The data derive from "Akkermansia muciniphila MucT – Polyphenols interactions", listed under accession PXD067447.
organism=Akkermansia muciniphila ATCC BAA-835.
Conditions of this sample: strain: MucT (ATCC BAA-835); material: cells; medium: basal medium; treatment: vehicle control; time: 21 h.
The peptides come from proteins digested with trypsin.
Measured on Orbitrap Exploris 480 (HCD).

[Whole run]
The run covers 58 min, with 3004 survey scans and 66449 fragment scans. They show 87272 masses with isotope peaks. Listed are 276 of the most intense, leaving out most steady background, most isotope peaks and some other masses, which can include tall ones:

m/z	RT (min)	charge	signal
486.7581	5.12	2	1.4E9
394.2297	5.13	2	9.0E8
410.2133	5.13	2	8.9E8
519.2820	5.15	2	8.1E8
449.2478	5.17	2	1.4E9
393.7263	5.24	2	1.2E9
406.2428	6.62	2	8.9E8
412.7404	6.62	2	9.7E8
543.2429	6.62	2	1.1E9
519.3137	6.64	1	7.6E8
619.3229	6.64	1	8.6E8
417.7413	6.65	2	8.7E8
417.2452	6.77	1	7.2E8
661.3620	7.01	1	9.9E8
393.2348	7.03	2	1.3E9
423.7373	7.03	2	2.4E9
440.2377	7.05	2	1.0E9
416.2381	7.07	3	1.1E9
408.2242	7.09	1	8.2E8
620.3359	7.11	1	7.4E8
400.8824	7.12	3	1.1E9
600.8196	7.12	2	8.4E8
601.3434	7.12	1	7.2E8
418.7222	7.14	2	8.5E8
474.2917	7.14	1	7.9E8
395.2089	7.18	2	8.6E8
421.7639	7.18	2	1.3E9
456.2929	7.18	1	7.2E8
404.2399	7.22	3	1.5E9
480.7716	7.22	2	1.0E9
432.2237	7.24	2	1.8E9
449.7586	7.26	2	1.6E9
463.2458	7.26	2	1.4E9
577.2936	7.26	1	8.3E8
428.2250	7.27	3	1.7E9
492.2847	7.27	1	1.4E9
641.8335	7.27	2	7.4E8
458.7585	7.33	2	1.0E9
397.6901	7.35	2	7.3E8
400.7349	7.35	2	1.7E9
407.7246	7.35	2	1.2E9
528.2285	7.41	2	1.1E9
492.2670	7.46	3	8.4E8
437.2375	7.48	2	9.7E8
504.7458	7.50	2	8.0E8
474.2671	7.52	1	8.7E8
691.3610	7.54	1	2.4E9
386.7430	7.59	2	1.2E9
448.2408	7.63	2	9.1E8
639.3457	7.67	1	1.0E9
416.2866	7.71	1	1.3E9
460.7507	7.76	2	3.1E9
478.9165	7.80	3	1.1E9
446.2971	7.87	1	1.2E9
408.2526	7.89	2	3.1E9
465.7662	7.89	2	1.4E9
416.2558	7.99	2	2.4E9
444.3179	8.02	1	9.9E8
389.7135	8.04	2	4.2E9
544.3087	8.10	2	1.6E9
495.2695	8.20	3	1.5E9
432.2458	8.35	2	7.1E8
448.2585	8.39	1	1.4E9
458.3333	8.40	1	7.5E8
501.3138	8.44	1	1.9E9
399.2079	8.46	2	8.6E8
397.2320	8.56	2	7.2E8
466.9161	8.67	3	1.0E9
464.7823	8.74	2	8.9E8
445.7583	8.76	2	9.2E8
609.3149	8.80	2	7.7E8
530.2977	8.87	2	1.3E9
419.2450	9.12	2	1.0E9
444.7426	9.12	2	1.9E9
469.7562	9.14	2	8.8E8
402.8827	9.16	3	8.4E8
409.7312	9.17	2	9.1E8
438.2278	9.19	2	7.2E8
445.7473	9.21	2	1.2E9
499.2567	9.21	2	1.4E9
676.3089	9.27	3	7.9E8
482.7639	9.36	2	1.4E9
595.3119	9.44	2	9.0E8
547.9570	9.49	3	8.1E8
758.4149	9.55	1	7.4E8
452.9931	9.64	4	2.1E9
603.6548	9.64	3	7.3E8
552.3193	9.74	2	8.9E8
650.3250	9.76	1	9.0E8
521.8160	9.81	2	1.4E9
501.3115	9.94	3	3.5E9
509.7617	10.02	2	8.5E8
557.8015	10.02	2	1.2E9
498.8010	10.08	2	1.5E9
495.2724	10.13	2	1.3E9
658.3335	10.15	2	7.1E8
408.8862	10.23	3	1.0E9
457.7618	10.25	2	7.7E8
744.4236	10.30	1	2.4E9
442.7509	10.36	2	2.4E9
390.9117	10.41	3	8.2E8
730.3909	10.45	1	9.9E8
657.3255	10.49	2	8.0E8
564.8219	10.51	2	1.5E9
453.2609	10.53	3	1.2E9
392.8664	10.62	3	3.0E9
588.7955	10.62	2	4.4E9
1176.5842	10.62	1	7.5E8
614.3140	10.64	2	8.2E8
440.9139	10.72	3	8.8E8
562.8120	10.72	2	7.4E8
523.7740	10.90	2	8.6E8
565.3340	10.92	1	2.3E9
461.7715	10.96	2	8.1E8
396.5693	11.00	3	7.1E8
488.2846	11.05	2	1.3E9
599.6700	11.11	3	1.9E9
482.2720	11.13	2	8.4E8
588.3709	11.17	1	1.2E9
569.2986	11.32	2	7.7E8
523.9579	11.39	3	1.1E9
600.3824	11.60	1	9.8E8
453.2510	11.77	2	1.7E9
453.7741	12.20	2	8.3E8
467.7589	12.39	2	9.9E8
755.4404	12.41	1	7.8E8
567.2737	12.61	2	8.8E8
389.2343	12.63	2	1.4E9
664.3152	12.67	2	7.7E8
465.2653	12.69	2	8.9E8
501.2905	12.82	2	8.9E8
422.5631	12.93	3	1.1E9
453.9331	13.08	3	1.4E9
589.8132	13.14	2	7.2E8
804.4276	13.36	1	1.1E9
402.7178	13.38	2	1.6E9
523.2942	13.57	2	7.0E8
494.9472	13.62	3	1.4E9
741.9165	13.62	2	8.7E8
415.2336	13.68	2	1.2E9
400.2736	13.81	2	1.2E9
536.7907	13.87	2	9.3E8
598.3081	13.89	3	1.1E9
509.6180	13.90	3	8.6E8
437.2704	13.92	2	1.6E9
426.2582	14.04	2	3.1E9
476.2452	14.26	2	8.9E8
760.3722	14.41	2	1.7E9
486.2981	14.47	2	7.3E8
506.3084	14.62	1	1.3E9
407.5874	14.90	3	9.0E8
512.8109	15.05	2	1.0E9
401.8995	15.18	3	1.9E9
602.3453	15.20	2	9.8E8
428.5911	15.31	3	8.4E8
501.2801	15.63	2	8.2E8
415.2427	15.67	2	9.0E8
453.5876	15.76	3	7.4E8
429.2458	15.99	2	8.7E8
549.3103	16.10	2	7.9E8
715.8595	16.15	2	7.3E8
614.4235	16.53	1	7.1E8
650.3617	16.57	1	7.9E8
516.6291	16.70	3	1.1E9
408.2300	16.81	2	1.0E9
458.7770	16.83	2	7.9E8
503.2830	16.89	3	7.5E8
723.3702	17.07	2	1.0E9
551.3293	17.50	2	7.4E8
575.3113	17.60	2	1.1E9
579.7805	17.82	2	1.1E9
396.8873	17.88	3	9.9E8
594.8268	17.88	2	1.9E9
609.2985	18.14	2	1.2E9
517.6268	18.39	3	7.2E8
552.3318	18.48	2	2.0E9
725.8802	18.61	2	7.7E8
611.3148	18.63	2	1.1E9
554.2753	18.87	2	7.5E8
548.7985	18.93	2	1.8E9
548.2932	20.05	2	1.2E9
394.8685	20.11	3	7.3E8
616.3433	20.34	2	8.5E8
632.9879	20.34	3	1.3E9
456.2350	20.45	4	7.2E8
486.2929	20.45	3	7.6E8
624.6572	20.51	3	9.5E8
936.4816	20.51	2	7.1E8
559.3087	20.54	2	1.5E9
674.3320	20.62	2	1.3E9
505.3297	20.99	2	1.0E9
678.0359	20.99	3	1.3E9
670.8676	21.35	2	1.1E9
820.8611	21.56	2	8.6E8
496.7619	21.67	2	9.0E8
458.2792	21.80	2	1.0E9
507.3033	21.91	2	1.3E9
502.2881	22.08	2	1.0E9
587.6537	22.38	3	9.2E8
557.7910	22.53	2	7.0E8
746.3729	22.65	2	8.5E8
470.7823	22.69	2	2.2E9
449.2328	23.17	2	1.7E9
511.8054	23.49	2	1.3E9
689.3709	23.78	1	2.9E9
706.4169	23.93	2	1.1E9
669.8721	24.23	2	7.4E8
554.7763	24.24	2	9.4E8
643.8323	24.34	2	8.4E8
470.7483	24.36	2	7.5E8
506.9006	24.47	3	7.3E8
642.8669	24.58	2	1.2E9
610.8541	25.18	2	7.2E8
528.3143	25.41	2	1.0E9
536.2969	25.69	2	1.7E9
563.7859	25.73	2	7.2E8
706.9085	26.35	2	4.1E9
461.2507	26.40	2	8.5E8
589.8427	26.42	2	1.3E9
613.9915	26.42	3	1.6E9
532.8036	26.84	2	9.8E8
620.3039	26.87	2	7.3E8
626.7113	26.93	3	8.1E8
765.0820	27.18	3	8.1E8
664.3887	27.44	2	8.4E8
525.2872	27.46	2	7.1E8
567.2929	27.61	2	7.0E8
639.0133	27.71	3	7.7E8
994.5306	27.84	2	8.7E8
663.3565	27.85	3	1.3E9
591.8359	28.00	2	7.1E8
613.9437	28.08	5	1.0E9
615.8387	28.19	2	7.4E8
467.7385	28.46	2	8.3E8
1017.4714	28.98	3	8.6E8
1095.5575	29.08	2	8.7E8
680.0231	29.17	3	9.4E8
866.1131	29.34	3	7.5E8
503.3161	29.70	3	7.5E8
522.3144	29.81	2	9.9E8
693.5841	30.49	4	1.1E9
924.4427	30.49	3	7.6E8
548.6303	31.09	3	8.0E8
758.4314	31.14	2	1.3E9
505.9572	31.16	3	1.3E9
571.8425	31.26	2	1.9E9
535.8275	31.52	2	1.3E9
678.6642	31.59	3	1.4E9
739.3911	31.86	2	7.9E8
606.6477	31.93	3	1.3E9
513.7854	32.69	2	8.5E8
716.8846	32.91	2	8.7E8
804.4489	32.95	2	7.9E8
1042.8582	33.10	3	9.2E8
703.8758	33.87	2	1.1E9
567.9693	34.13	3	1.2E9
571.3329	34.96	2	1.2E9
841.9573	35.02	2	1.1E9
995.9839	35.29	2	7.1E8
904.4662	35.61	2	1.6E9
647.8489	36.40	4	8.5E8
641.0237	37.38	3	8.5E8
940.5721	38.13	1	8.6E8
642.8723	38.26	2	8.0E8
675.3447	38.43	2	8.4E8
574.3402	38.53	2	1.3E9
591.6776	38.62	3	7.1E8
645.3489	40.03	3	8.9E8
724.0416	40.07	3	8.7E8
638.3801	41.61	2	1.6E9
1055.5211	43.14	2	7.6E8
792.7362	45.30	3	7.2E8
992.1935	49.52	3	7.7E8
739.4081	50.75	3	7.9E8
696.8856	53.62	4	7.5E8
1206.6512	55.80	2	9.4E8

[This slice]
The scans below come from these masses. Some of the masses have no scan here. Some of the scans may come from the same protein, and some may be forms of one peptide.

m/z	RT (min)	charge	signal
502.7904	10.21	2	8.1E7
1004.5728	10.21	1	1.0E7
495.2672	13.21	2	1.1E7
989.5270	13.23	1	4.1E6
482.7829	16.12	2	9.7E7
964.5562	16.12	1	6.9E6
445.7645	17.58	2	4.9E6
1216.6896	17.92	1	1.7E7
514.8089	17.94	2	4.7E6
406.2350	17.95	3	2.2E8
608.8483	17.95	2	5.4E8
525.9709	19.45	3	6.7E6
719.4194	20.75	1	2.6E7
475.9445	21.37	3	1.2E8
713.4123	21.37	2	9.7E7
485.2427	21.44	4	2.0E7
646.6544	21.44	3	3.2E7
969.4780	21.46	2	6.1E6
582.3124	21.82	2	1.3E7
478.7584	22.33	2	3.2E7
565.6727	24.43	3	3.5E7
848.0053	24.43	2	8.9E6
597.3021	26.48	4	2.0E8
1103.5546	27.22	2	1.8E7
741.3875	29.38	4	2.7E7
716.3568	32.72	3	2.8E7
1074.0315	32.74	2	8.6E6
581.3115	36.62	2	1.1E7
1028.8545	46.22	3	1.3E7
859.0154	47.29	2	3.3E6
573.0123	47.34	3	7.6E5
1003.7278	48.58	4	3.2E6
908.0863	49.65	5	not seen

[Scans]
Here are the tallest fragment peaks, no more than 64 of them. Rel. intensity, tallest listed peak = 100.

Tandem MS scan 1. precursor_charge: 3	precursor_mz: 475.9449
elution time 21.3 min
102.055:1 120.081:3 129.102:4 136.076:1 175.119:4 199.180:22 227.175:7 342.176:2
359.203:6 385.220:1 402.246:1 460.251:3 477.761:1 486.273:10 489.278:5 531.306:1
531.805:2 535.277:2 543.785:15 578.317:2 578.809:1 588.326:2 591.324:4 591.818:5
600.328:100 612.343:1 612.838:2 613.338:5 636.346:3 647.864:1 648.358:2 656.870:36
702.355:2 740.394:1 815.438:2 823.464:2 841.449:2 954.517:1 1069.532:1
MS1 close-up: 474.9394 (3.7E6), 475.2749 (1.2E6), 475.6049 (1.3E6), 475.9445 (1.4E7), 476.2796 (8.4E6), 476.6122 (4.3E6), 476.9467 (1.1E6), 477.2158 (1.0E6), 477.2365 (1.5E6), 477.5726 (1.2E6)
Ranking:
1) LLIDRINQTPSR - almost certain
Assignments: 175.12 is y1; 199.18 is a2; 227.18 is b2; 342.18 is y3-NH3; 359.20 is y3; 385.22 is int. IDR; 460.25 is y4; 477.76 is y8-NH3 2+; 486.27 is y8 2+; 535.28 is y9-NH3 2+; 543.79 is y9 2+; 591.32 is y10-H2O 2+; 591.82 is y10-NH3 2+; 600.33 is y10 2+; 647.86 is y11-H2O 2+; 648.36 is y11-NH3 2+; 656.87 is y11 2+; 702.36 is y6; 815.44 is y7; 954.52 is y8-NH3; 1069.53 is y9-NH3

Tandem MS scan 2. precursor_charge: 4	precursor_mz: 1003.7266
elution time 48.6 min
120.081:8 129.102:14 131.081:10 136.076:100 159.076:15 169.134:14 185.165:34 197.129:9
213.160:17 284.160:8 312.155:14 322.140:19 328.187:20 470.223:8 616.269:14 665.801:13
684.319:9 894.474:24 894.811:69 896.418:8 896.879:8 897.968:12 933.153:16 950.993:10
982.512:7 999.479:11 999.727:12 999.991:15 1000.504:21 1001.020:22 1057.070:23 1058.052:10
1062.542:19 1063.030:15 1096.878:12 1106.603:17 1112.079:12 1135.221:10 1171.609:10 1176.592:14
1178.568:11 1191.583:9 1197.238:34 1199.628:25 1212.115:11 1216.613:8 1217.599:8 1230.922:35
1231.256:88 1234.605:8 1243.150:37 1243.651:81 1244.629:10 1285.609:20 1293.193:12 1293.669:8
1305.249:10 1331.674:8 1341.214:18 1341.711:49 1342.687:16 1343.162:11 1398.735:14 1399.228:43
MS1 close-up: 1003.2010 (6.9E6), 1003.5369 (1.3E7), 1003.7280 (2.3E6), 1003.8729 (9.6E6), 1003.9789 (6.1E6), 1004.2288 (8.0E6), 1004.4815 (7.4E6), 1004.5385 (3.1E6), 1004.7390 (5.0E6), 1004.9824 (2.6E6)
Ranking: none found

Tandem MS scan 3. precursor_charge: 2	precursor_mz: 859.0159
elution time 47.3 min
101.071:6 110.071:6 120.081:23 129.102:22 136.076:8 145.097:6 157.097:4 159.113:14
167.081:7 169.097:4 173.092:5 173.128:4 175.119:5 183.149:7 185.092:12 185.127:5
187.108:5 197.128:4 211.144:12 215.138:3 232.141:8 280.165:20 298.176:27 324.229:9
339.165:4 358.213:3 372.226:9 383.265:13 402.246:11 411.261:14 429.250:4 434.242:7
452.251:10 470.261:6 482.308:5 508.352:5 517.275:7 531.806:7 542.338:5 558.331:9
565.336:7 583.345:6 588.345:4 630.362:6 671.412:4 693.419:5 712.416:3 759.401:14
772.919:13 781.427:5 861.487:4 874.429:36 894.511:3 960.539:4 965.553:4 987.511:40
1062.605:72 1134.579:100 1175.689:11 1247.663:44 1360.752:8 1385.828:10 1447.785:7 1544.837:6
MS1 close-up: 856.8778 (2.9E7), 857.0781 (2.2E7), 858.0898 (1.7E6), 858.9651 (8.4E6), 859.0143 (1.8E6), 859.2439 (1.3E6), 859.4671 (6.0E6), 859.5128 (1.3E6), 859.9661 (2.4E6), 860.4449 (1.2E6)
Ranking:
1) LAFPILPALANNPPLR - almost certain
Assignments: 120.08 is immonium F; 175.12 is y1; 185.13 is b2; 324.23 is int. PIL; 358.21 is int. FPI; 429.25 is b4; 482.31 is y4; 531.81 is y10 2+; 542.34 is b5; 588.35 is y11 2+; 693.42 is y13 2+; 781.43 is y7; 894.51 is y8; 965.55 is y9; 1062.61 is y10; 1175.69 is y11; 1385.83 is y13
Apparently also in the isolation window: TAPSLIFIDEIDAVGR, charge 2, m/z 858.96; its peaks: 173.09 is b2; 232.14 is y2; 402.25 is y4; 470.26 is b5; 517.28 is y5; 583.35 is b6; 759.40 is y7; 874.43 is y8; 987.51 is y9; 1134.58 is y10; 1247.66 is y11; 1360.75 is y12; 1447.79 is y13; 1544.84 is y14

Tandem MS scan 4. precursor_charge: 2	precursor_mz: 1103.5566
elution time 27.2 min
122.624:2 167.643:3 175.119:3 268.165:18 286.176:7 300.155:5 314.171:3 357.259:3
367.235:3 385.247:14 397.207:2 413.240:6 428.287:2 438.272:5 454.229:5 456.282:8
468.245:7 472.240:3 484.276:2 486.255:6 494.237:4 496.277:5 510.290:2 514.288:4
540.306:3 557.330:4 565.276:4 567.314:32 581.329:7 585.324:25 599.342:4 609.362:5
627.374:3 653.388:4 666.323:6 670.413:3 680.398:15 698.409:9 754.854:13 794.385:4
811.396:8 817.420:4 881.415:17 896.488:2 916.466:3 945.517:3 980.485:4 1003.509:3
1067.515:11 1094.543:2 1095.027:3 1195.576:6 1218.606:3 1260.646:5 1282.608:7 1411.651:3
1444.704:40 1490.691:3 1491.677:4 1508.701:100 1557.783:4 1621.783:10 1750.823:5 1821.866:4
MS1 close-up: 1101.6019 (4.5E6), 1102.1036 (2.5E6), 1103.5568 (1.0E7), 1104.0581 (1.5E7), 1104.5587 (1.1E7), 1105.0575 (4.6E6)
Ranking:
1) ATIVAELPESQSVSQTATM[+15.9949]AR - almost certain
Assignments: 175.12 is y1; 268.17 is b3-H2O; 286.18 is b3; 300.16 is int. VAE; 314.17 is int. AEL; 367.24 is b4-H2O; 385.25 is b4; 413.24 is int. IVAE; 428.29 is a5; 438.27 is b5-H2O; 456.28 is b5; 494.24 is y4; 557.33 is a6; 565.28 is y5; 567.31 is b6-H2O; 585.32 is b6; 666.32 is y6; 670.41 is a7; 680.40 is b7-H2O; 698.41 is b7; 754.85 is y14 2+; 794.39 is y7; 811.40 is y15 2+; 817.42 is y8-CH4SO; 881.42 is y8; 980.49 is y9; 1067.52 is y10; 1094.54 is parent-H2O 2+; 1195.58 is y11; 1218.61 is y12-CH4SO; 1282.61 is y12; 1411.65 is y13; 1444.70 is y14-CH4SO; 1490.69 is y14-H2O; 1491.68 is y14-NH3; 1508.70 is y14; 1557.78 is y15-CH4SO; 1621.78 is y15; 1750.82 is y16; 1821.87 is y17

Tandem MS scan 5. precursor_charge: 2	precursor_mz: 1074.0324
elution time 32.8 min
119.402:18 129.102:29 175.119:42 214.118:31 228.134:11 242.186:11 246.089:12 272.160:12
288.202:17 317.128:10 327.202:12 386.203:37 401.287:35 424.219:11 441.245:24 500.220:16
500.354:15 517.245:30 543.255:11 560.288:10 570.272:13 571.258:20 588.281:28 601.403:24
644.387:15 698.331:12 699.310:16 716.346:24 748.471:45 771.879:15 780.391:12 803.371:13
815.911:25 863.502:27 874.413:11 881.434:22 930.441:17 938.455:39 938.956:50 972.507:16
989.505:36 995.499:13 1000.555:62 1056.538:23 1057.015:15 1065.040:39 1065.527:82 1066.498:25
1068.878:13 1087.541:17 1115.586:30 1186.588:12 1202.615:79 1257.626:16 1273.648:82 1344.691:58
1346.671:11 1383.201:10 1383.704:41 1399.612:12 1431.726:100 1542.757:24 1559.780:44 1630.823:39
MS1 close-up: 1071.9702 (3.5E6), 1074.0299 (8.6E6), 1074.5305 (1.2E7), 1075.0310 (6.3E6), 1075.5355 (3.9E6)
Ranking:
1) TGINMAQSAASDHDFTVLIR - almost certain
Assignments: 175.12 is y1; 228.13 is int. IN; 246.09 is int. NM; 272.16 is b3; 288.20 is y2; 317.13 is int. NMA; 386.20 is b4; 401.29 is y3; 500.22 is b5-NH3; 500.35 is y4; 517.25 is b5; 560.29 is a6; 570.27 is b6-H2O; 571.26 is b6-NH3; 588.28 is b6; 601.40 is y5; 698.33 is b7-H2O; 699.31 is b7-NH3; 716.35 is b7; 748.47 is y6; 771.88 is y14-NH3 2+; 780.39 is y14 2+; 803.37 is b8; 815.91 is y15 2+; 863.50 is y7; 874.41 is b9; 881.43 is y16 2+; 930.44 is b18 2+; 938.46 is y17 2+; 938.96 is y17 2+ M+1; 1000.56 is y8; 1065.53 is parent-NH3 2+; 1115.59 is y9; 1202.62 is y10; 1273.65 is y11; 1344.69 is y12; 1431.73 is y13; 1542.76 is y14-NH3; 1559.78 is y14; 1630.82 is y15

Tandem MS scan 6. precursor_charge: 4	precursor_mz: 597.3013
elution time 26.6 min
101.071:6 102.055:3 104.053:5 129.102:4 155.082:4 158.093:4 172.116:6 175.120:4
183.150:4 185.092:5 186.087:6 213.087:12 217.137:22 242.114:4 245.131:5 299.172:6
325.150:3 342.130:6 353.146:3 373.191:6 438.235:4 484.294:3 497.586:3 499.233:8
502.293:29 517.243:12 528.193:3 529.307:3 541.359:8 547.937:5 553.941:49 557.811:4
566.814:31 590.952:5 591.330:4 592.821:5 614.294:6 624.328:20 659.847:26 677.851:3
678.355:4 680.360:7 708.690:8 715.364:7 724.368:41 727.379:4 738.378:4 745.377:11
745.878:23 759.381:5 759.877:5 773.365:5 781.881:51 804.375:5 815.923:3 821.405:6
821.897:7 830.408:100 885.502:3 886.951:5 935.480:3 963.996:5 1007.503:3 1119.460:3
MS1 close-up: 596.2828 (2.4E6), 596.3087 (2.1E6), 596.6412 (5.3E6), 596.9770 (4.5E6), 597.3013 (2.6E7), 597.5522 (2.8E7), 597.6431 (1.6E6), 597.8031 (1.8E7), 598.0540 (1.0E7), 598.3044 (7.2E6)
Ranking:
1) MIQSGPLPDEADEPHLDRLPR - almost certain
Assignments: 101.07 is immonium Q; 102.06 is immonium E; 104.05 is immonium M; 155.08 is int. GP; 158.09 is y1-NH3; 175.12 is y1; 185.09 is int. PD-CO; 213.09 is int. PD; 217.14 is a2; 242.11 is int. SGP; 245.13 is b2; 342.13 is int. PDE; 373.19 is b3; 499.23 is b5-H2O; 502.29 is y8 2+; 517.24 is b5; 528.19 is int. PDEAD; 541.36 is y4; 553.94 is y14 3+; 557.81 is y9-H2O 2+; 566.81 is y9 2+; 614.29 is b6; 624.33 is y10 2+; 659.85 is y11 2+; 715.36 is y12-H2O 2+; 724.37 is y12 2+; 727.38 is b7; 773.37 is y13-NH3 2+; 781.88 is y13 2+; 821.41 is y14-H2O 2+; 821.90 is y14-NH3 2+; 830.41 is y14 2+; 886.95 is y15 2+; 935.48 is y16 2+; 964.00 is y17 2+; 1007.50 is y18 2+

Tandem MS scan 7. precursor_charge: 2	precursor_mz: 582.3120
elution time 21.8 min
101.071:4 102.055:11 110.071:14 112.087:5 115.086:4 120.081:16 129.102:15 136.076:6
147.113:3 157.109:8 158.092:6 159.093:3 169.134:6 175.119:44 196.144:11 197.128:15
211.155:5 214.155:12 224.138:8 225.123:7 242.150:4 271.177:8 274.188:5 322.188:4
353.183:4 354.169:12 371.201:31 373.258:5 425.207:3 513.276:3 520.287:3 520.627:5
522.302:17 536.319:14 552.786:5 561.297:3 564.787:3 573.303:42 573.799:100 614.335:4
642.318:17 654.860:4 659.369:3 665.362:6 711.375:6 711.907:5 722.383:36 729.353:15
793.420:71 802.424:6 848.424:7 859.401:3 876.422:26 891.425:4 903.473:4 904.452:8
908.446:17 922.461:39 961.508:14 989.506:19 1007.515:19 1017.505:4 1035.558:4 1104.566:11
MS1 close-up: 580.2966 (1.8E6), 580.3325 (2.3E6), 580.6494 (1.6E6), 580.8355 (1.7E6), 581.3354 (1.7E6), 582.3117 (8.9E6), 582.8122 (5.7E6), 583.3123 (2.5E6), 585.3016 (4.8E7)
Ranking:
1) RVDAAESFLR - almost certain
Assignments: 102.06 is immonium E; 112.09 is immonium R-NH3; 120.08 is immonium F; 157.11 is y1-H2O; 158.09 is y1-NH3; 175.12 is y1; 271.18 is y2-NH3; 353.18 is y6-NH3 2+; 371.20 is b3; 513.28 is b5; 522.30 is y4; 573.30 is parent-H2O 2+; 573.80 is parent-NH3 2+; 642.32 is b6; 722.38 is y6; 729.35 is b7; 793.42 is y7; 848.42 is a8; 859.40 is b8-NH3; 876.42 is b8; 891.43 is y8-NH3; 908.45 is y8; 961.51 is a9; 989.51 is b9; 1007.52 is y9

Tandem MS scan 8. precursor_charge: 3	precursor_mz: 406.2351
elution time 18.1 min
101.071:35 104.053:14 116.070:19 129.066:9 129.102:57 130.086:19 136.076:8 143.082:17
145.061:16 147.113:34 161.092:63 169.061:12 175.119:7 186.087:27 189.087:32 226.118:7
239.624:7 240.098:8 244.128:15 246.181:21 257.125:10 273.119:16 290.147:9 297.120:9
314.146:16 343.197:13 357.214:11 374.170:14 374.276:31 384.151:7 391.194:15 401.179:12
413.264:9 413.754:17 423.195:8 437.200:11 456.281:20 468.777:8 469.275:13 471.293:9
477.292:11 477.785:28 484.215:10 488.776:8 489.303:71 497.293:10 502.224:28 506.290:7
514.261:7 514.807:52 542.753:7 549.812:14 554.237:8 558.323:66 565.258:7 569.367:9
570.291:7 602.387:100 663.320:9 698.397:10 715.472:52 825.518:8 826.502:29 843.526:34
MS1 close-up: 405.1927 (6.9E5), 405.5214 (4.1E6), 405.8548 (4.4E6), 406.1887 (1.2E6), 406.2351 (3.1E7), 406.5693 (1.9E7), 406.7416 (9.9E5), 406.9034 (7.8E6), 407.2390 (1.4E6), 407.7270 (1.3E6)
Ranking:
1) TSGQQLLDKVK - almost certain
Assignments: 101.07 is immonium Q; 129.10 is y1-H2O; 130.09 is y1-NH3; 145.06 is int. SG; 147.11 is y1; 161.09 is a2; 186.09 is int. GQ; 189.09 is b2; 244.13 is int. DK; 246.18 is y2; 257.13 is int. QQ; 273.12 is int. SGQ; 314.15 is int. GQQ; 343.20 is int. DKV; 357.21 is int. LDK; 374.17 is b4; 374.28 is y3; 401.18 is int. SGQQ; 413.26 is y7-H2O 2+; 413.75 is y7-NH3 2+; 456.28 is int. LDKV; 471.29 is y4-H2O; 477.29 is y8-H2O 2+; 477.79 is y8-NH3 2+; 484.22 is b5-H2O; 489.30 is y4; 502.22 is b5; 506.29 is y9-NH3 2+; 514.81 is y9 2+; 549.81 is y10-NH3 2+; 558.32 is y10 2+; 602.39 is y5; 715.47 is y6; 825.52 is y7-H2O; 826.50 is y7-NH3; 843.53 is y7

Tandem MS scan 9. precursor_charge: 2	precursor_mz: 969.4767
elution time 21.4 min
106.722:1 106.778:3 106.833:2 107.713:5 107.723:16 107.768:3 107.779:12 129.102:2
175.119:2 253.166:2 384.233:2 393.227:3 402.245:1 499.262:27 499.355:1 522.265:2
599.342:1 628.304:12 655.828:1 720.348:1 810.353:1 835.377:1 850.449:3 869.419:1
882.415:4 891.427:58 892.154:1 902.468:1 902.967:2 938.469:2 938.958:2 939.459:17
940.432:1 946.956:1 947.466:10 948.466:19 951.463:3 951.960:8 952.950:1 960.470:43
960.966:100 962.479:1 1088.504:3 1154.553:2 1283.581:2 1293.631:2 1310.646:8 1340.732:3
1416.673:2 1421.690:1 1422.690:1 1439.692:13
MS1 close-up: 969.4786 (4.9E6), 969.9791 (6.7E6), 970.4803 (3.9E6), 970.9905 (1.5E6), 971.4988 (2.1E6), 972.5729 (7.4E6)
Ranking:
1) IRNDEPAYETAREFAR - highly likely
Assignments: 175.12 is y1; 253.17 is b2-NH3; 384.23 is b3; 393.23 is y3; 499.26 is b4; 522.27 is y4; 628.30 is b5; 655.83 is y11 2+; 720.35 is y12 2+; 850.45 is y7; 882.42 is b15 2+; 960.47 is parent-H2O 2+; 960.97 is parent-NH3 2+; 962.48 is y8-NH3; 1088.50 is b9; 1293.63 is y11-NH3; 1310.65 is y11; 1416.67 is b12; 1421.69 is y12-H2O; 1422.69 is y12-H2O M+1; 1439.69 is y12

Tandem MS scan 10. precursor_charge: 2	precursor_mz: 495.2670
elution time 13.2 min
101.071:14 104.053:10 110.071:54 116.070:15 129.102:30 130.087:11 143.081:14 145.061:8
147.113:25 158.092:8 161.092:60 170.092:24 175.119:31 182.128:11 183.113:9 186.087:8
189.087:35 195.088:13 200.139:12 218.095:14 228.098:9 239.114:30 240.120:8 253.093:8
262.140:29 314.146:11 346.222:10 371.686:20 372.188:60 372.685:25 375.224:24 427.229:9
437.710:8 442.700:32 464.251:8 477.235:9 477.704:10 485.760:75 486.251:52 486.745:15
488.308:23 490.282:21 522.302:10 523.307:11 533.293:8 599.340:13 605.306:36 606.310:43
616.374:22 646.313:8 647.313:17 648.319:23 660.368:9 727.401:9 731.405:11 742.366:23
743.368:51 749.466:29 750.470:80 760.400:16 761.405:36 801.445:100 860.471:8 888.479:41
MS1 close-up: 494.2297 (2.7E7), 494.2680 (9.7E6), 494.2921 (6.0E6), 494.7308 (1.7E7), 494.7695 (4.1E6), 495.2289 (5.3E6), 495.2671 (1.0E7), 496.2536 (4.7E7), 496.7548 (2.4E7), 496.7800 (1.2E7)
Against scan 8, this peptide measures about 227.16 Da lighter. Shared peaks include that scan's b2 and y1. Moved by the same mass: scan 8's y4 to 262.14 (y2 here), y5 to 375.22 (y3 here), y6 to 488.31 (y4 here).
Ranking:
1) TSGQQLLDK - almost certain
Assignments: 101.07 is immonium Q; 129.10 is y1-H2O; 130.09 is y1-NH3; 147.11 is y1; 161.09 is a2; 189.09 is b2; 228.10 is b3-H2O; 262.14 is y2; 314.15 is int. GQQ; 375.22 is y3; 427.23 is int. GQQL; 488.31 is y4; 599.34 is y5-NH3; 727.40 is y6-NH3; 801.45 is y7; 888.48 is y8

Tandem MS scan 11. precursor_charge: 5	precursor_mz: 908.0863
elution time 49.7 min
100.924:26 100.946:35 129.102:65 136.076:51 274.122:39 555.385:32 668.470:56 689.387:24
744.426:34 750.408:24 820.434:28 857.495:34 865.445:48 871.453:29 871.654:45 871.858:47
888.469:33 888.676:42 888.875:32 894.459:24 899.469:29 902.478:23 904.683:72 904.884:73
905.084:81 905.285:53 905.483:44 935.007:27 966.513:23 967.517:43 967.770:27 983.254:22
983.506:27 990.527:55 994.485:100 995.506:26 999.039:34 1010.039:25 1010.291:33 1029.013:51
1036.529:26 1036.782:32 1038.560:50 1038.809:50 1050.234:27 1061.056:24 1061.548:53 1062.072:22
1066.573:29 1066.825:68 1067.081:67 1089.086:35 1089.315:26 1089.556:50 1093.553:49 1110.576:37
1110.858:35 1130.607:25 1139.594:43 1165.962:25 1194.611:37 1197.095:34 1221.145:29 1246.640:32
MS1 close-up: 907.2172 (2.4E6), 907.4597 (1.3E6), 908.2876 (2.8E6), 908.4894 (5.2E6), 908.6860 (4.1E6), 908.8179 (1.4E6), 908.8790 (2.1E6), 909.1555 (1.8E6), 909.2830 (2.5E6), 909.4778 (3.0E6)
Ranking: unassigned
A peptide near this m/z would explain some peaks: LKSIIIPSVSFEDTTVEDAIDYLR, charge 3, m/z 908.82; its peaks: 555.39 is b5; 668.47 is b6; 865.45 is y7; 994.49 is y8; 1093.55 is y9

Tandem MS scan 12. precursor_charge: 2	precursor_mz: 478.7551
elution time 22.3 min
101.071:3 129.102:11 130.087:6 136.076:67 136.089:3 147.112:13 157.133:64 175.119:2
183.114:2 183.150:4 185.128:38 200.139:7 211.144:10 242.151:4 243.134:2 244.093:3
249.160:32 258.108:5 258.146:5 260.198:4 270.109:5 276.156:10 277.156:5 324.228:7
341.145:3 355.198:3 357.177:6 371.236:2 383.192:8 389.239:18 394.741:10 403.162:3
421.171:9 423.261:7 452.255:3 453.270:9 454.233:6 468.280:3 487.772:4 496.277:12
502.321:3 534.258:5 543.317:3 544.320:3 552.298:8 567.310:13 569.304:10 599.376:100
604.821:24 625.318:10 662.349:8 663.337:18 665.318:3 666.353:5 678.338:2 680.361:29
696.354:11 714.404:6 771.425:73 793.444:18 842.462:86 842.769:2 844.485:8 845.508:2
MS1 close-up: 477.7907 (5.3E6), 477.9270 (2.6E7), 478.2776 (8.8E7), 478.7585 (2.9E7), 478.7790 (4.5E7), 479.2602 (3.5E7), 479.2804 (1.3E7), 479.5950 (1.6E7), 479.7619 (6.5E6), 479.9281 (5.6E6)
Ranking:
1) YLQEYIK - highly likely
Assignments: 101.07 is immonium Q; 129.10 is y1-H2O; 130.09 is y1-NH3; 136.08 is immonium Y; 147.11 is y1; 249.16 is a2; 260.20 is y2; 277.16 is b2; 403.16 is int. QEY-H2O; 421.17 is int. QEY; 423.26 is y3; 534.26 is b4; 552.30 is y4; 662.35 is y5-H2O; 663.34 is y5-NH3; 680.36 is y5; 793.44 is y6
Apparently also in the isolation window: IAGDPLLEK, charge 2, m/z 478.28; its peaks: 185.13 is b2; 242.15 is b3; 276.16 is y2; 357.18 is b4; 389.24 is y3; 454.23 is b5; 502.32 is y4; 567.31 is b6; 599.38 is y5; 714.40 is y6; 771.43 is y7; 842.46 is y8

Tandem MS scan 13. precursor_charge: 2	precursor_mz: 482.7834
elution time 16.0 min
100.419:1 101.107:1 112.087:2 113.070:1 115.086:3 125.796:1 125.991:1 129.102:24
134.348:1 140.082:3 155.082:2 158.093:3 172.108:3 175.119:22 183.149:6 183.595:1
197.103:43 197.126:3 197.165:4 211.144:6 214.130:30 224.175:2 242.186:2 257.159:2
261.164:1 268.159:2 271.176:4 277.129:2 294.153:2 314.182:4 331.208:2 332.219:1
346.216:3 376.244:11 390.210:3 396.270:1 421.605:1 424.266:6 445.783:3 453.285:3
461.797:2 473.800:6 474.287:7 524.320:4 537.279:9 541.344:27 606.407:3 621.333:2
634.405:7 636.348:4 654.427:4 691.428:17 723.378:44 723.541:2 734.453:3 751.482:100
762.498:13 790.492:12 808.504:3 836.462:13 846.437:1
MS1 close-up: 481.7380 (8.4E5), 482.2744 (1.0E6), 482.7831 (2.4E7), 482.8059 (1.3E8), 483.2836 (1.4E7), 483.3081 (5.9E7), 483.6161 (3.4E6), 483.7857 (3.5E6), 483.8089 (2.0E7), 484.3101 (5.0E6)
Ranking:
1) KISVFGSAR - almost certain
Assignments: 101.11 is a1; 112.09 is immonium R-NH3; 158.09 is y1-NH3; 175.12 is y1; 224.18 is b2-H2O; 242.19 is b2; 390.21 is y4; 537.28 is y5; 636.35 is y6; 723.38 is y7; 836.46 is y8
Apparently also in the isolation window: GRPLPLGVR, charge 2, m/z 482.81; its peaks: 214.13 is b2; 331.21 is y3; 424.27 is b4; 541.34 is y5; 634.41 is b6; 654.43 is y6; 691.43 is b7; 751.48 is y7; 790.49 is b8

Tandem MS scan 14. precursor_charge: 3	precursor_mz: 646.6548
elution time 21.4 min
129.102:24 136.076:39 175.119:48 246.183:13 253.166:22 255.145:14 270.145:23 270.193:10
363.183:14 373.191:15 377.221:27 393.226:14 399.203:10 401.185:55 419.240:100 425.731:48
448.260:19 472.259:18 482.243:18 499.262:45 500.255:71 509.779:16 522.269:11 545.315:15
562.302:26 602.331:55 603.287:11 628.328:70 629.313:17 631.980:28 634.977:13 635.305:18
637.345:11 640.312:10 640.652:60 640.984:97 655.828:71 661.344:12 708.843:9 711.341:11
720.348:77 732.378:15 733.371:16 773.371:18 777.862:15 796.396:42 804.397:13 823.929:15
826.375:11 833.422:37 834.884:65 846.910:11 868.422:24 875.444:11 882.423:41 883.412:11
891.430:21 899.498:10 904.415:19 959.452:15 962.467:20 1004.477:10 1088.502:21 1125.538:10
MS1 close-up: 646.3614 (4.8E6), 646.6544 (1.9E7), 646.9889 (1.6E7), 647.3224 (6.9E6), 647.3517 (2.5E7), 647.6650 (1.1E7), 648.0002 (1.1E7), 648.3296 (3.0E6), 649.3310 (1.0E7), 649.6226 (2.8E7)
Same neutral mass as scan 9, at another charge and at about the same time. Recurring here: that scan's b4, b9, b15 2+, y1, y3, y4, y11 2+ and y12 2+.
Ranking:
1) IRNDEPAYETAREFAR - almost certain
Assignments: 136.08 is immonium Y; 175.12 is y1; 253.17 is b2-NH3; 270.19 is b2; 363.18 is b6 2+; 393.23 is y3; 425.73 is y7 2+; 482.24 is b4-NH3; 499.26 is b4; 522.27 is y4; 640.65 is parent-H2O 3+; 640.98 is parent-NH3 3+; 655.83 is y11 2+; 661.34 is y5-NH3; 708.84 is b12 2+; 711.34 is y12-H2O 2+; 720.35 is y12 2+; 732.38 is y6-NH3; 773.37 is b13 2+; 777.86 is y13 2+; 796.40 is b7; 826.38 is y14-NH3 2+; 833.42 is y7-NH3; 834.88 is y14 2+; 846.91 is b14 2+; 882.42 is b15 2+; 904.42 is y15-NH3 2+; 959.45 is b8; 962.47 is y8-NH3; 1088.50 is b9; 1125.54 is y9-NH3

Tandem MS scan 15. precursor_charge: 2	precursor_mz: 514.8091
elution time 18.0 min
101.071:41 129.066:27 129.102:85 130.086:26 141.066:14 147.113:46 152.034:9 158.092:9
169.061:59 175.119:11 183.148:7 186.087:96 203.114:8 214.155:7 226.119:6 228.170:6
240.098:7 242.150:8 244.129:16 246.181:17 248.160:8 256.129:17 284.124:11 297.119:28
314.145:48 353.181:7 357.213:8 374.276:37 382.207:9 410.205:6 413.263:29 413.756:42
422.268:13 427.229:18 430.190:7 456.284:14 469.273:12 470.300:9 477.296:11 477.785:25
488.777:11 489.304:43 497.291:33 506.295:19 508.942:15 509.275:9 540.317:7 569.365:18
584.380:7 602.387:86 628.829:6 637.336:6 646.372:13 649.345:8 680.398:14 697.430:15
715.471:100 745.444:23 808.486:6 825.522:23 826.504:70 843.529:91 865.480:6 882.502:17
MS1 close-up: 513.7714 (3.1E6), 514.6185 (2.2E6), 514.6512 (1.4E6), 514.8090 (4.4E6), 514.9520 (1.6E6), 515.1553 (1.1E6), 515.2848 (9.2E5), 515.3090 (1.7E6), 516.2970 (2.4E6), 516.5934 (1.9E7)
Relative to scan 8, the neutral mass is about 188.08 Da lighter. The two peak together, so the shorter may have broken off the longer in the ion source. The peaks in common include scan 8's y1, y2, y3, y4, y5, y6 and y7. Moved by the same mass: scan 8's b4 to 186.09 (b2 here), b5 to 314.15 (b3 here).
Ranking:
1) GQQLLDKVK - almost certain
Assignments: 101.07 is immonium Q; 129.10 is y1-H2O; 130.09 is y1-NH3; 147.11 is y1; 158.09 is a2; 169.06 is b2-NH3; 186.09 is b2; 214.16 is int. QL-CO; 228.17 is y2-H2O; 242.15 is int. QL; 244.13 is int. DK; 246.18 is y2; 297.12 is b3-NH3; 314.15 is b3; 357.21 is int. LDK; 374.28 is y3; 410.21 is b4-NH3; 413.26 is y7-H2O 2+; 413.76 is y7-NH3 2+; 422.27 is y7 2+; 427.23 is b4; 456.28 is int. LDKV; 470.30 is int. LLDK; 477.30 is y8-H2O 2+; 477.79 is y8-NH3 2+; 489.30 is y4; 506.30 is parent-NH3 2+; 540.32 is b5; 584.38 is y5-H2O; 602.39 is y5; 637.34 is b6-H2O; 715.47 is y6; 825.52 is y7-H2O; 826.50 is y7-NH3; 843.53 is y7; 865.48 is b8-NH3; 882.50 is b8

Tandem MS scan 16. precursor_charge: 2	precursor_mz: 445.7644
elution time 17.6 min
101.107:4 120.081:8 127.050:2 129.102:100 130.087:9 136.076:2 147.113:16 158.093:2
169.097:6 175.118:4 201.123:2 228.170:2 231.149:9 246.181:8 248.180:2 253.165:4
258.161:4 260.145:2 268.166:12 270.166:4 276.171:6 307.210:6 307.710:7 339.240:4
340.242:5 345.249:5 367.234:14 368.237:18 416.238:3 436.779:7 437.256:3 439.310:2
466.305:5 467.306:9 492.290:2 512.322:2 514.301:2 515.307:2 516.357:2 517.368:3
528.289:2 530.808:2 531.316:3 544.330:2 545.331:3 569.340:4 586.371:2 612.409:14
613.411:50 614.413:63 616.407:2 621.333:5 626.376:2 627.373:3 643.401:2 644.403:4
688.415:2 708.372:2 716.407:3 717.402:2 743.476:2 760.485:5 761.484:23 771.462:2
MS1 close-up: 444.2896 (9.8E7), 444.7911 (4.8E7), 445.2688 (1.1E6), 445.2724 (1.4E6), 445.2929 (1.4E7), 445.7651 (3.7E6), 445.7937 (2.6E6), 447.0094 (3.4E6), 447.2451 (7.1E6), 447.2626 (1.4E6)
Ranking:
1) LRELGFR - highly likely
Assignments: 120.08 is immonium F; 158.09 is y1-NH3; 175.12 is y1; 253.17 is b2-NH3; 276.17 is b5-H2O 2+; 492.29 is y4; 512.32 is b4; 569.34 is b5; 621.33 is y5; 688.42 is a6; 716.41 is b6

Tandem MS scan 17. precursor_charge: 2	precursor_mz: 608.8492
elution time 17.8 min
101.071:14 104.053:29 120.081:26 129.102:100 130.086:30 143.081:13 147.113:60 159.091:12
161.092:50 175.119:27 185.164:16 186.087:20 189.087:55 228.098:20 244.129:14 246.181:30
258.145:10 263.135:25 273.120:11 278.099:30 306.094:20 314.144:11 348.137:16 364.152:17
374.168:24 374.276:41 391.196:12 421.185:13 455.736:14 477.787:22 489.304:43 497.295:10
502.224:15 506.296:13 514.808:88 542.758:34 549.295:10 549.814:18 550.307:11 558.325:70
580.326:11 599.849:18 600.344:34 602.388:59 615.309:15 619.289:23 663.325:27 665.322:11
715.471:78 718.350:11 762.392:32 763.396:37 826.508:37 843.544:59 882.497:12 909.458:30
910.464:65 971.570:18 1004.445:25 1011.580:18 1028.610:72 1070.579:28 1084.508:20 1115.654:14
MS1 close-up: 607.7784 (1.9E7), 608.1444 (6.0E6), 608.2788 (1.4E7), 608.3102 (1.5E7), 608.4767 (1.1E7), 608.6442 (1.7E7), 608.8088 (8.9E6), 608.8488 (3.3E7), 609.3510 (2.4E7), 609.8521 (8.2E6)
The same neutral mass as scan 8, in a different charge state and at about the same time. The peaks in common include that scan's y1, y2, y3, y4, y5, y6, y9 2+ and y10 2+.
Ranking:
1) TSGQQLLDKVK - almost certain
Assignments: 101.07 is immonium Q; 129.10 is y1-H2O; 130.09 is y1-NH3; 147.11 is y1; 161.09 is a2; 186.09 is int. GQ; 189.09 is b2; 228.10 is b3-H2O; 244.13 is int. DK; 246.18 is y2; 273.12 is int. SGQ; 314.14 is int. GQQ; 374.17 is b4; 374.28 is y3; 477.79 is y8-NH3 2+; 489.30 is y4; 502.22 is b5; 506.30 is y9-NH3 2+; 514.81 is y9 2+; 549.81 is y10-NH3 2+; 558.33 is y10 2+; 599.85 is parent-H2O 2+; 602.39 is y5; 615.31 is b6; 715.47 is y6; 826.51 is y7-NH3; 1011.58 is y9-NH3; 1028.61 is y9; 1070.58 is b10; 1115.65 is y10

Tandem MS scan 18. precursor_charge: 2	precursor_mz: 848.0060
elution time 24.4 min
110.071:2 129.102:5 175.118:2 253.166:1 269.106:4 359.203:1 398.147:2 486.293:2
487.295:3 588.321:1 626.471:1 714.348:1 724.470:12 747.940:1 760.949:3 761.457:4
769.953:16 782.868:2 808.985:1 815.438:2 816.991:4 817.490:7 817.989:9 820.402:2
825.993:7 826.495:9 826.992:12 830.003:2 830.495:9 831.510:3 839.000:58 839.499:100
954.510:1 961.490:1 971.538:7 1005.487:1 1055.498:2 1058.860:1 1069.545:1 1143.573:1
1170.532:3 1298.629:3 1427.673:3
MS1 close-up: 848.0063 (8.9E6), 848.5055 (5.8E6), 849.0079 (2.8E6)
Against scan 1, this peptide measures about 269.18 Da heavier. The peaks in common include scan 1's y1, y3 and y7. Shifted by that mass: that scan's y6 to 971.54 (y8 here).
Ranking:
1) LRLLIDRINQTPSR - highly likely
Assignments: 175.12 is y1; 253.17 is b2-NH3; 359.20 is y3; 724.47 is b6; 760.95 is b13 2+; 761.46 is b13 2+ M+1; 815.44 is y7; 839.00 is parent-H2O 2+; 839.50 is parent-NH3 2+; 954.51 is y8-NH3; 971.54 is y8; 1069.55 is y9-NH3

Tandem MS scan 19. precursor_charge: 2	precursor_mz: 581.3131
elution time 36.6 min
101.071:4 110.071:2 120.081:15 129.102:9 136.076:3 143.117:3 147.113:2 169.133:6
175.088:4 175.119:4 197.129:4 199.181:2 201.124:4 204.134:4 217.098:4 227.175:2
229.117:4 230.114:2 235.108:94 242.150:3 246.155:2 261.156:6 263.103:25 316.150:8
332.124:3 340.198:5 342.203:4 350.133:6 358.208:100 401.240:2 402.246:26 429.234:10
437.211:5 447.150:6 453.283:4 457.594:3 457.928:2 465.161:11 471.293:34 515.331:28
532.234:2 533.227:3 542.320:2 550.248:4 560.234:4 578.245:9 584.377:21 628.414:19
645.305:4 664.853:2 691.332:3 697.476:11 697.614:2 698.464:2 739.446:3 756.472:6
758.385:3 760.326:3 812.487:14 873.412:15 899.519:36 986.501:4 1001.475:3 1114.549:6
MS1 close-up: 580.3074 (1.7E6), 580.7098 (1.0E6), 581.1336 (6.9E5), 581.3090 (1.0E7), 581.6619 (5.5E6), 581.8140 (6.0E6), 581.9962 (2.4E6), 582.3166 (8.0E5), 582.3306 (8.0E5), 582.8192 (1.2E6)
Ranking:
1) DFSDLILPGGK - almost certain
Assignments: 120.08 is immonium F; 129.10 is y1-H2O; 147.11 is y1; 199.18 is int. LI-CO; 201.12 is int. DL-CO; 204.13 is y2; 227.18 is int. LI; 229.12 is int. DL; 235.11 is a2; 261.16 is y3; 263.10 is b2; 316.15 is int. SDL; 332.12 is b3-H2O; 340.20 is y4-H2O; 342.20 is int. DLI; 350.13 is b3; 358.21 is y4; 429.23 is int. SDLI; 447.15 is b4-H2O; 465.16 is b4; 471.29 is y5; 550.25 is a5; 560.23 is b5-H2O; 578.25 is b5; 584.38 is y6; 691.33 is b6; 812.49 is y8; 899.52 is y9

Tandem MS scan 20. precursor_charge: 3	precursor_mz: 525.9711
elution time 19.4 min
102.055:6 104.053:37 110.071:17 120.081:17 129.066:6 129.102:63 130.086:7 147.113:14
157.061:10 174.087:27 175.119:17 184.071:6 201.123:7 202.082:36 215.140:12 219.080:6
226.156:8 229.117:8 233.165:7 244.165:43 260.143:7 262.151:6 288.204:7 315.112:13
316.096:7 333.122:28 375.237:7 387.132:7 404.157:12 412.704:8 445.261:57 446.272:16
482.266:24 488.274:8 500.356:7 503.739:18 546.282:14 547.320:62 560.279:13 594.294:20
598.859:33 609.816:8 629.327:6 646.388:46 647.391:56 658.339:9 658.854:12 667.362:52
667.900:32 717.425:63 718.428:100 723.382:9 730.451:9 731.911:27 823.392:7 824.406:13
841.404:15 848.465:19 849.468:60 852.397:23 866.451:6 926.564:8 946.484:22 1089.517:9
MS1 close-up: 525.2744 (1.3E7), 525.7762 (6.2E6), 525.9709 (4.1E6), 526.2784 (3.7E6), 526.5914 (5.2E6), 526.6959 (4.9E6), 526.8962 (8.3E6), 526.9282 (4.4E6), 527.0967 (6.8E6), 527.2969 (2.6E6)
Ranking:
1) LEHNRPVTEVLLR - highly likely
Assignments: 102.06 is immonium E; 110.07 is immonium H; 175.12 is y1; 215.14 is a2; 288.20 is y2; 445.26 is y11 3+; 488.27 is y12 3+; 500.36 is y4; 598.86 is y10 2+; 730.45 is y6; 731.91 is y12 2+; 926.56 is y8
Apparently also in the isolation window: NSMAVTALSR, charge 2, m/z 525.27; its peaks: 202.08 is b2; 262.15 is y2; 333.12 is b3; 375.24 is y3; 404.16 is b4; 446.27 is y4; 547.32 is y5; 646.39 is y6; 717.43 is y7; 848.47 is y8

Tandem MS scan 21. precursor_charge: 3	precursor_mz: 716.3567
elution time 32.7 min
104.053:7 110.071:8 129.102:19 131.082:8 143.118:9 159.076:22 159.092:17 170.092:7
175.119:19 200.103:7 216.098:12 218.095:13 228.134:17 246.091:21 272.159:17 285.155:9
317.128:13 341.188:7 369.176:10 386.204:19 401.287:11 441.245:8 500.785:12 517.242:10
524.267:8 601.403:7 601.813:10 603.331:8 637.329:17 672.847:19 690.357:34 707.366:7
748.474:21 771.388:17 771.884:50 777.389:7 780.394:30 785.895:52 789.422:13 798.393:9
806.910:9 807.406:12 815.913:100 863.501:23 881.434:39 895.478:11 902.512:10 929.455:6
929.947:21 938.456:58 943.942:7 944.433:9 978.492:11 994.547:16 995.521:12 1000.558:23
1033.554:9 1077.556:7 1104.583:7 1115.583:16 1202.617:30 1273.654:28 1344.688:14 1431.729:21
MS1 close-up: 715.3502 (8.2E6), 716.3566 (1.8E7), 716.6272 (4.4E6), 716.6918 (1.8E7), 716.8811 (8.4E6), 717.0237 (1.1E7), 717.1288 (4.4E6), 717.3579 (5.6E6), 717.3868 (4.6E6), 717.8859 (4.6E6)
The same neutral mass as scan 5, in a different charge state and at about the same time. The peaks in common include that scan's y10, y11, y12, y13, y14 2+, y15 2+, y16 2+ and y17 2+.
Ranking:
1) TGINMAQSAASDHDFTVLIR - almost certain
Assignments: 104.05 is immonium M; 110.07 is immonium H; 131.08 is a2; 159.08 is b2; 175.12 is y1; 200.10 is int. AQ; 218.10 is int. NM-CO; 228.13 is int. IN; 246.09 is int. NM; 272.16 is b3; 285.16 is int. GIN; 317.13 is int. NMA; 369.18 is b4-NH3; 386.20 is b4; 401.29 is y3; 500.79 is y8 2+; 517.24 is b5; 601.40 is y5; 601.81 is y10 2+; 637.33 is y11 2+; 672.85 is y12 2+; 707.37 is y13-H2O 2+; 748.47 is y6; 771.39 is y14-H2O 2+; 771.88 is y14-NH3 2+; 780.39 is y14 2+; 806.91 is y15-H2O 2+; 807.41 is y15-NH3 2+; 815.91 is y15 2+; 863.50 is y7; 881.43 is y16 2+; 929.46 is y17-H2O 2+; 929.95 is y17-NH3 2+; 938.46 is y17 2+; 1000.56 is y8; 1115.58 is y9; 1202.62 is y10; 1273.65 is y11; 1344.69 is y12; 1431.73 is y13
Apparently also in the isolation window: TNLAMLVPPASYR, charge 2, m/z 716.88; its peaks: 216.10 is b2; 690.36 is y6; 789.42 is y7; 902.51 is y8; 1033.55 is y9; 1104.58 is y10

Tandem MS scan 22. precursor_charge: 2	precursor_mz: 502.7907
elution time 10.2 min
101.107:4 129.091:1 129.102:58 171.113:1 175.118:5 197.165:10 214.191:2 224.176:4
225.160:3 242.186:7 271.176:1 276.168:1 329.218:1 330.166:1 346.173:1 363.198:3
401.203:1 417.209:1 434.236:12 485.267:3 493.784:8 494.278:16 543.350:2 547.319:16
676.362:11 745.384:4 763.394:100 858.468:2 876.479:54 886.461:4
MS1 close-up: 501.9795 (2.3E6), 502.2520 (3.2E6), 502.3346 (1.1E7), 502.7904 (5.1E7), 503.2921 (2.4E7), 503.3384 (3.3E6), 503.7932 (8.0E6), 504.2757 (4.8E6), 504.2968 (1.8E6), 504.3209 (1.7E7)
Ranking:
1) KLSEIASTR - almost certain
Assignments: 101.11 is a1; 175.12 is y1; 214.19 is a2; 224.18 is b2-H2O; 225.16 is b2-NH3; 242.19 is b2; 276.17 is y2; 329.22 is b3; 330.17 is int. LSE; 346.17 is y3-NH3; 363.20 is y3; 401.20 is int. SEIA; 417.21 is y4-NH3; 434.24 is y4; 493.78 is parent-H2O 2+; 494.28 is parent-NH3 2+; 547.32 is y5; 676.36 is y6; 745.38 is y7-H2O; 763.39 is y7; 858.47 is y8-H2O; 876.48 is y8

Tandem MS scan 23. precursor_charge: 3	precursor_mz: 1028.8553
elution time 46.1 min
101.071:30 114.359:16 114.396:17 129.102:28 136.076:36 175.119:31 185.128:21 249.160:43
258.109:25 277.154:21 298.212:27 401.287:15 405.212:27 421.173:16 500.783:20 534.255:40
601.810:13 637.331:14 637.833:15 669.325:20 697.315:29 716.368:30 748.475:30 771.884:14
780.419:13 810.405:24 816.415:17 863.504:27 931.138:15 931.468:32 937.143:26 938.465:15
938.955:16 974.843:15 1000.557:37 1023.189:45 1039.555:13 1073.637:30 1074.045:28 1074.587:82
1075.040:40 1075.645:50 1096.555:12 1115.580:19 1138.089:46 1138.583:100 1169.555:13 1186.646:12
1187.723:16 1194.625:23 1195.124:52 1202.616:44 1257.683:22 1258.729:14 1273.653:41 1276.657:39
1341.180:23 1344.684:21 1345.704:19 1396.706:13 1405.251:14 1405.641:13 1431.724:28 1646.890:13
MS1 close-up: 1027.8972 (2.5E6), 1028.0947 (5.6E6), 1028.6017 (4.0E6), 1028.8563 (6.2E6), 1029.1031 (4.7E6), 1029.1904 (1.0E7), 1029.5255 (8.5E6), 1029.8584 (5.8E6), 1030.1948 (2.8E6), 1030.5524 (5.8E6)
Relative to scan 5, this peptide measures about 937.49 Da heavier. Shared peaks include that scan's y7, y8, y9, y10, y11, y12, y13 and y17 2+.
Ranking:
1) YLQEYIKTGINMAQSAASDHDFTVLIR - almost certain
Assignments: 101.07 is immonium Q; 136.08 is immonium Y; 175.12 is y1; 249.16 is a2; 258.11 is int. QE; 277.15 is b2; 401.29 is y3; 405.21 is b3; 421.17 is int. QEY; 500.78 is y8 2+; 534.26 is b4; 601.81 is y10 2+; 637.33 is y11 2+; 637.83 is y11 2+ M+1; 669.33 is a5; 697.32 is b5; 716.37 is y13 2+; 748.48 is y6; 771.88 is y14-NH3 2+; 810.41 is b6; 863.50 is y7; 938.47 is y17 2+; 1000.56 is y8; 1023.19 is parent-NH3 3+; 1039.56 is b8; 1074.05 is y20 2+; 1096.56 is b9; 1115.58 is y9; 1138.09 is y21 2+; 1138.58 is y21 2+ M+1; 1194.63 is y22 2+; 1195.12 is y22 2+ M+1; 1202.62 is y10; 1273.65 is y11; 1344.68 is y12; 1431.72 is y13

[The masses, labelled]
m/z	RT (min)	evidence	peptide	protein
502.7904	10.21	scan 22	KLSEIASTR	AMP nucleosidase (A0AAX0WN74)
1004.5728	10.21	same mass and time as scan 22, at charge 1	KLSEIASTR	AMP nucleosidase (A0AAX0WN74)
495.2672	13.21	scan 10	TSGQQLLDK	Ice-binding protein C-terminal domain-containing protein (B2UQ88)
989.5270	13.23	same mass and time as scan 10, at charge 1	TSGQQLLDK	Ice-binding protein C-terminal domain-containing protein (B2UQ88)
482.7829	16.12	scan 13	KISVFGSAR	AMP nucleosidase (A0AAX0WN74)
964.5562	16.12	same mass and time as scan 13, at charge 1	KISVFGSAR	AMP nucleosidase (A0AAX0WN74)
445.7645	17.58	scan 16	LRELGFR	ExsB family protein (B2ULM8)
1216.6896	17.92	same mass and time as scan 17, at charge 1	TSGQQLLDKVK	Ice-binding protein C-terminal domain-containing protein (B2UQ88)
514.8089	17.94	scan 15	GQQLLDKVK	Ice-binding protein C-terminal domain-containing protein (B2UQ88)
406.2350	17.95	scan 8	TSGQQLLDKVK	Ice-binding protein C-terminal domain-containing protein (B2UQ88)
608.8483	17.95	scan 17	TSGQQLLDKVK	Ice-binding protein C-terminal domain-containing protein (B2UQ88)
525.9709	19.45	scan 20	LEHNRPVTEVLLR	ExsB family protein (B2ULM8)
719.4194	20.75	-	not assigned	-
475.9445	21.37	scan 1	LLIDRINQTPSR	AMP nucleosidase (A0AAX0WN74)
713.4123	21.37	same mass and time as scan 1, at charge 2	LLIDRINQTPSR	AMP nucleosidase (A0AAX0WN74)
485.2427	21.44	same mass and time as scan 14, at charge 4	IRNDEPAYETAREFAR	AMP nucleosidase (A0AAX0WN74)
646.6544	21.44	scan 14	IRNDEPAYETAREFAR	AMP nucleosidase (A0AAX0WN74)
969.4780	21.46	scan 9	IRNDEPAYETAREFAR	AMP nucleosidase (A0AAX0WN74)
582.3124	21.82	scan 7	RVDAAESFLR	ExsB family protein (B2ULM8)
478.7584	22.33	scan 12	YLQEYIK	AMP nucleosidase (A0AAX0WN74)
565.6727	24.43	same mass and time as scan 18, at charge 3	LRLLIDRINQTPSR	AMP nucleosidase (A0AAX0WN74)
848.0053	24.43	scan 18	LRLLIDRINQTPSR	AMP nucleosidase (A0AAX0WN74)
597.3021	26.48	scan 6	MIQSGPLPDEADEPHLDRLPR	AMP nucleosidase (A0AAX0WN74)
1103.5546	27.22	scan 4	ATIVAELPESQSVSQTATM[+15.9949]AR	Ice-binding protein C-terminal domain-containing protein (B2UQ88)
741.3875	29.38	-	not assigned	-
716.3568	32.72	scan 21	TGINMAQSAASDHDFTVLIR	AMP nucleosidase (A0AAX0WN74)
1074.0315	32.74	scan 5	TGINMAQSAASDHDFTVLIR	AMP nucleosidase (A0AAX0WN74)
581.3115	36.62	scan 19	DFSDLILPGGK	AMP nucleosidase (A0AAX0WN74)
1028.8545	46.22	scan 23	YLQEYIKTGINMAQSAASDHDFTVLIR	AMP nucleosidase (A0AAX0WN74)
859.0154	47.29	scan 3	LAFPILPALANNPPLR	ExsB family protein (B2ULM8)
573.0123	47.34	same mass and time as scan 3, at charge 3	LAFPILPALANNPPLR	ExsB family protein (B2ULM8)
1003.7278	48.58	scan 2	not assigned	-
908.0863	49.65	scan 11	not assigned	-

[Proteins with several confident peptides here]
- Scans 1, 5, 6, 9, 12, 13, 14, 18, 19, 21, 22 and 23: 10 peptides of AMP nucleosidase (CXT95_04270, A0AAX0WN74). These scans cover residues 53-61, 66-92, 112-136, 324-355 and 368-381 of its 389 residues.
- Scans 3, 7, 16 and 20: 4 peptides of ExsB family protein (Amuc_1595, B2ULM8). These scans cover residues 80-95, 183-205 and 247-253 of its 271 residues.
- Scans 4, 8, 10, 15 and 17: 4 peptides of Ice-binding protein C-terminal domain-containing protein (Amuc_0789, B2UQ88). These scans cover residues 7-38 of its 217 residues.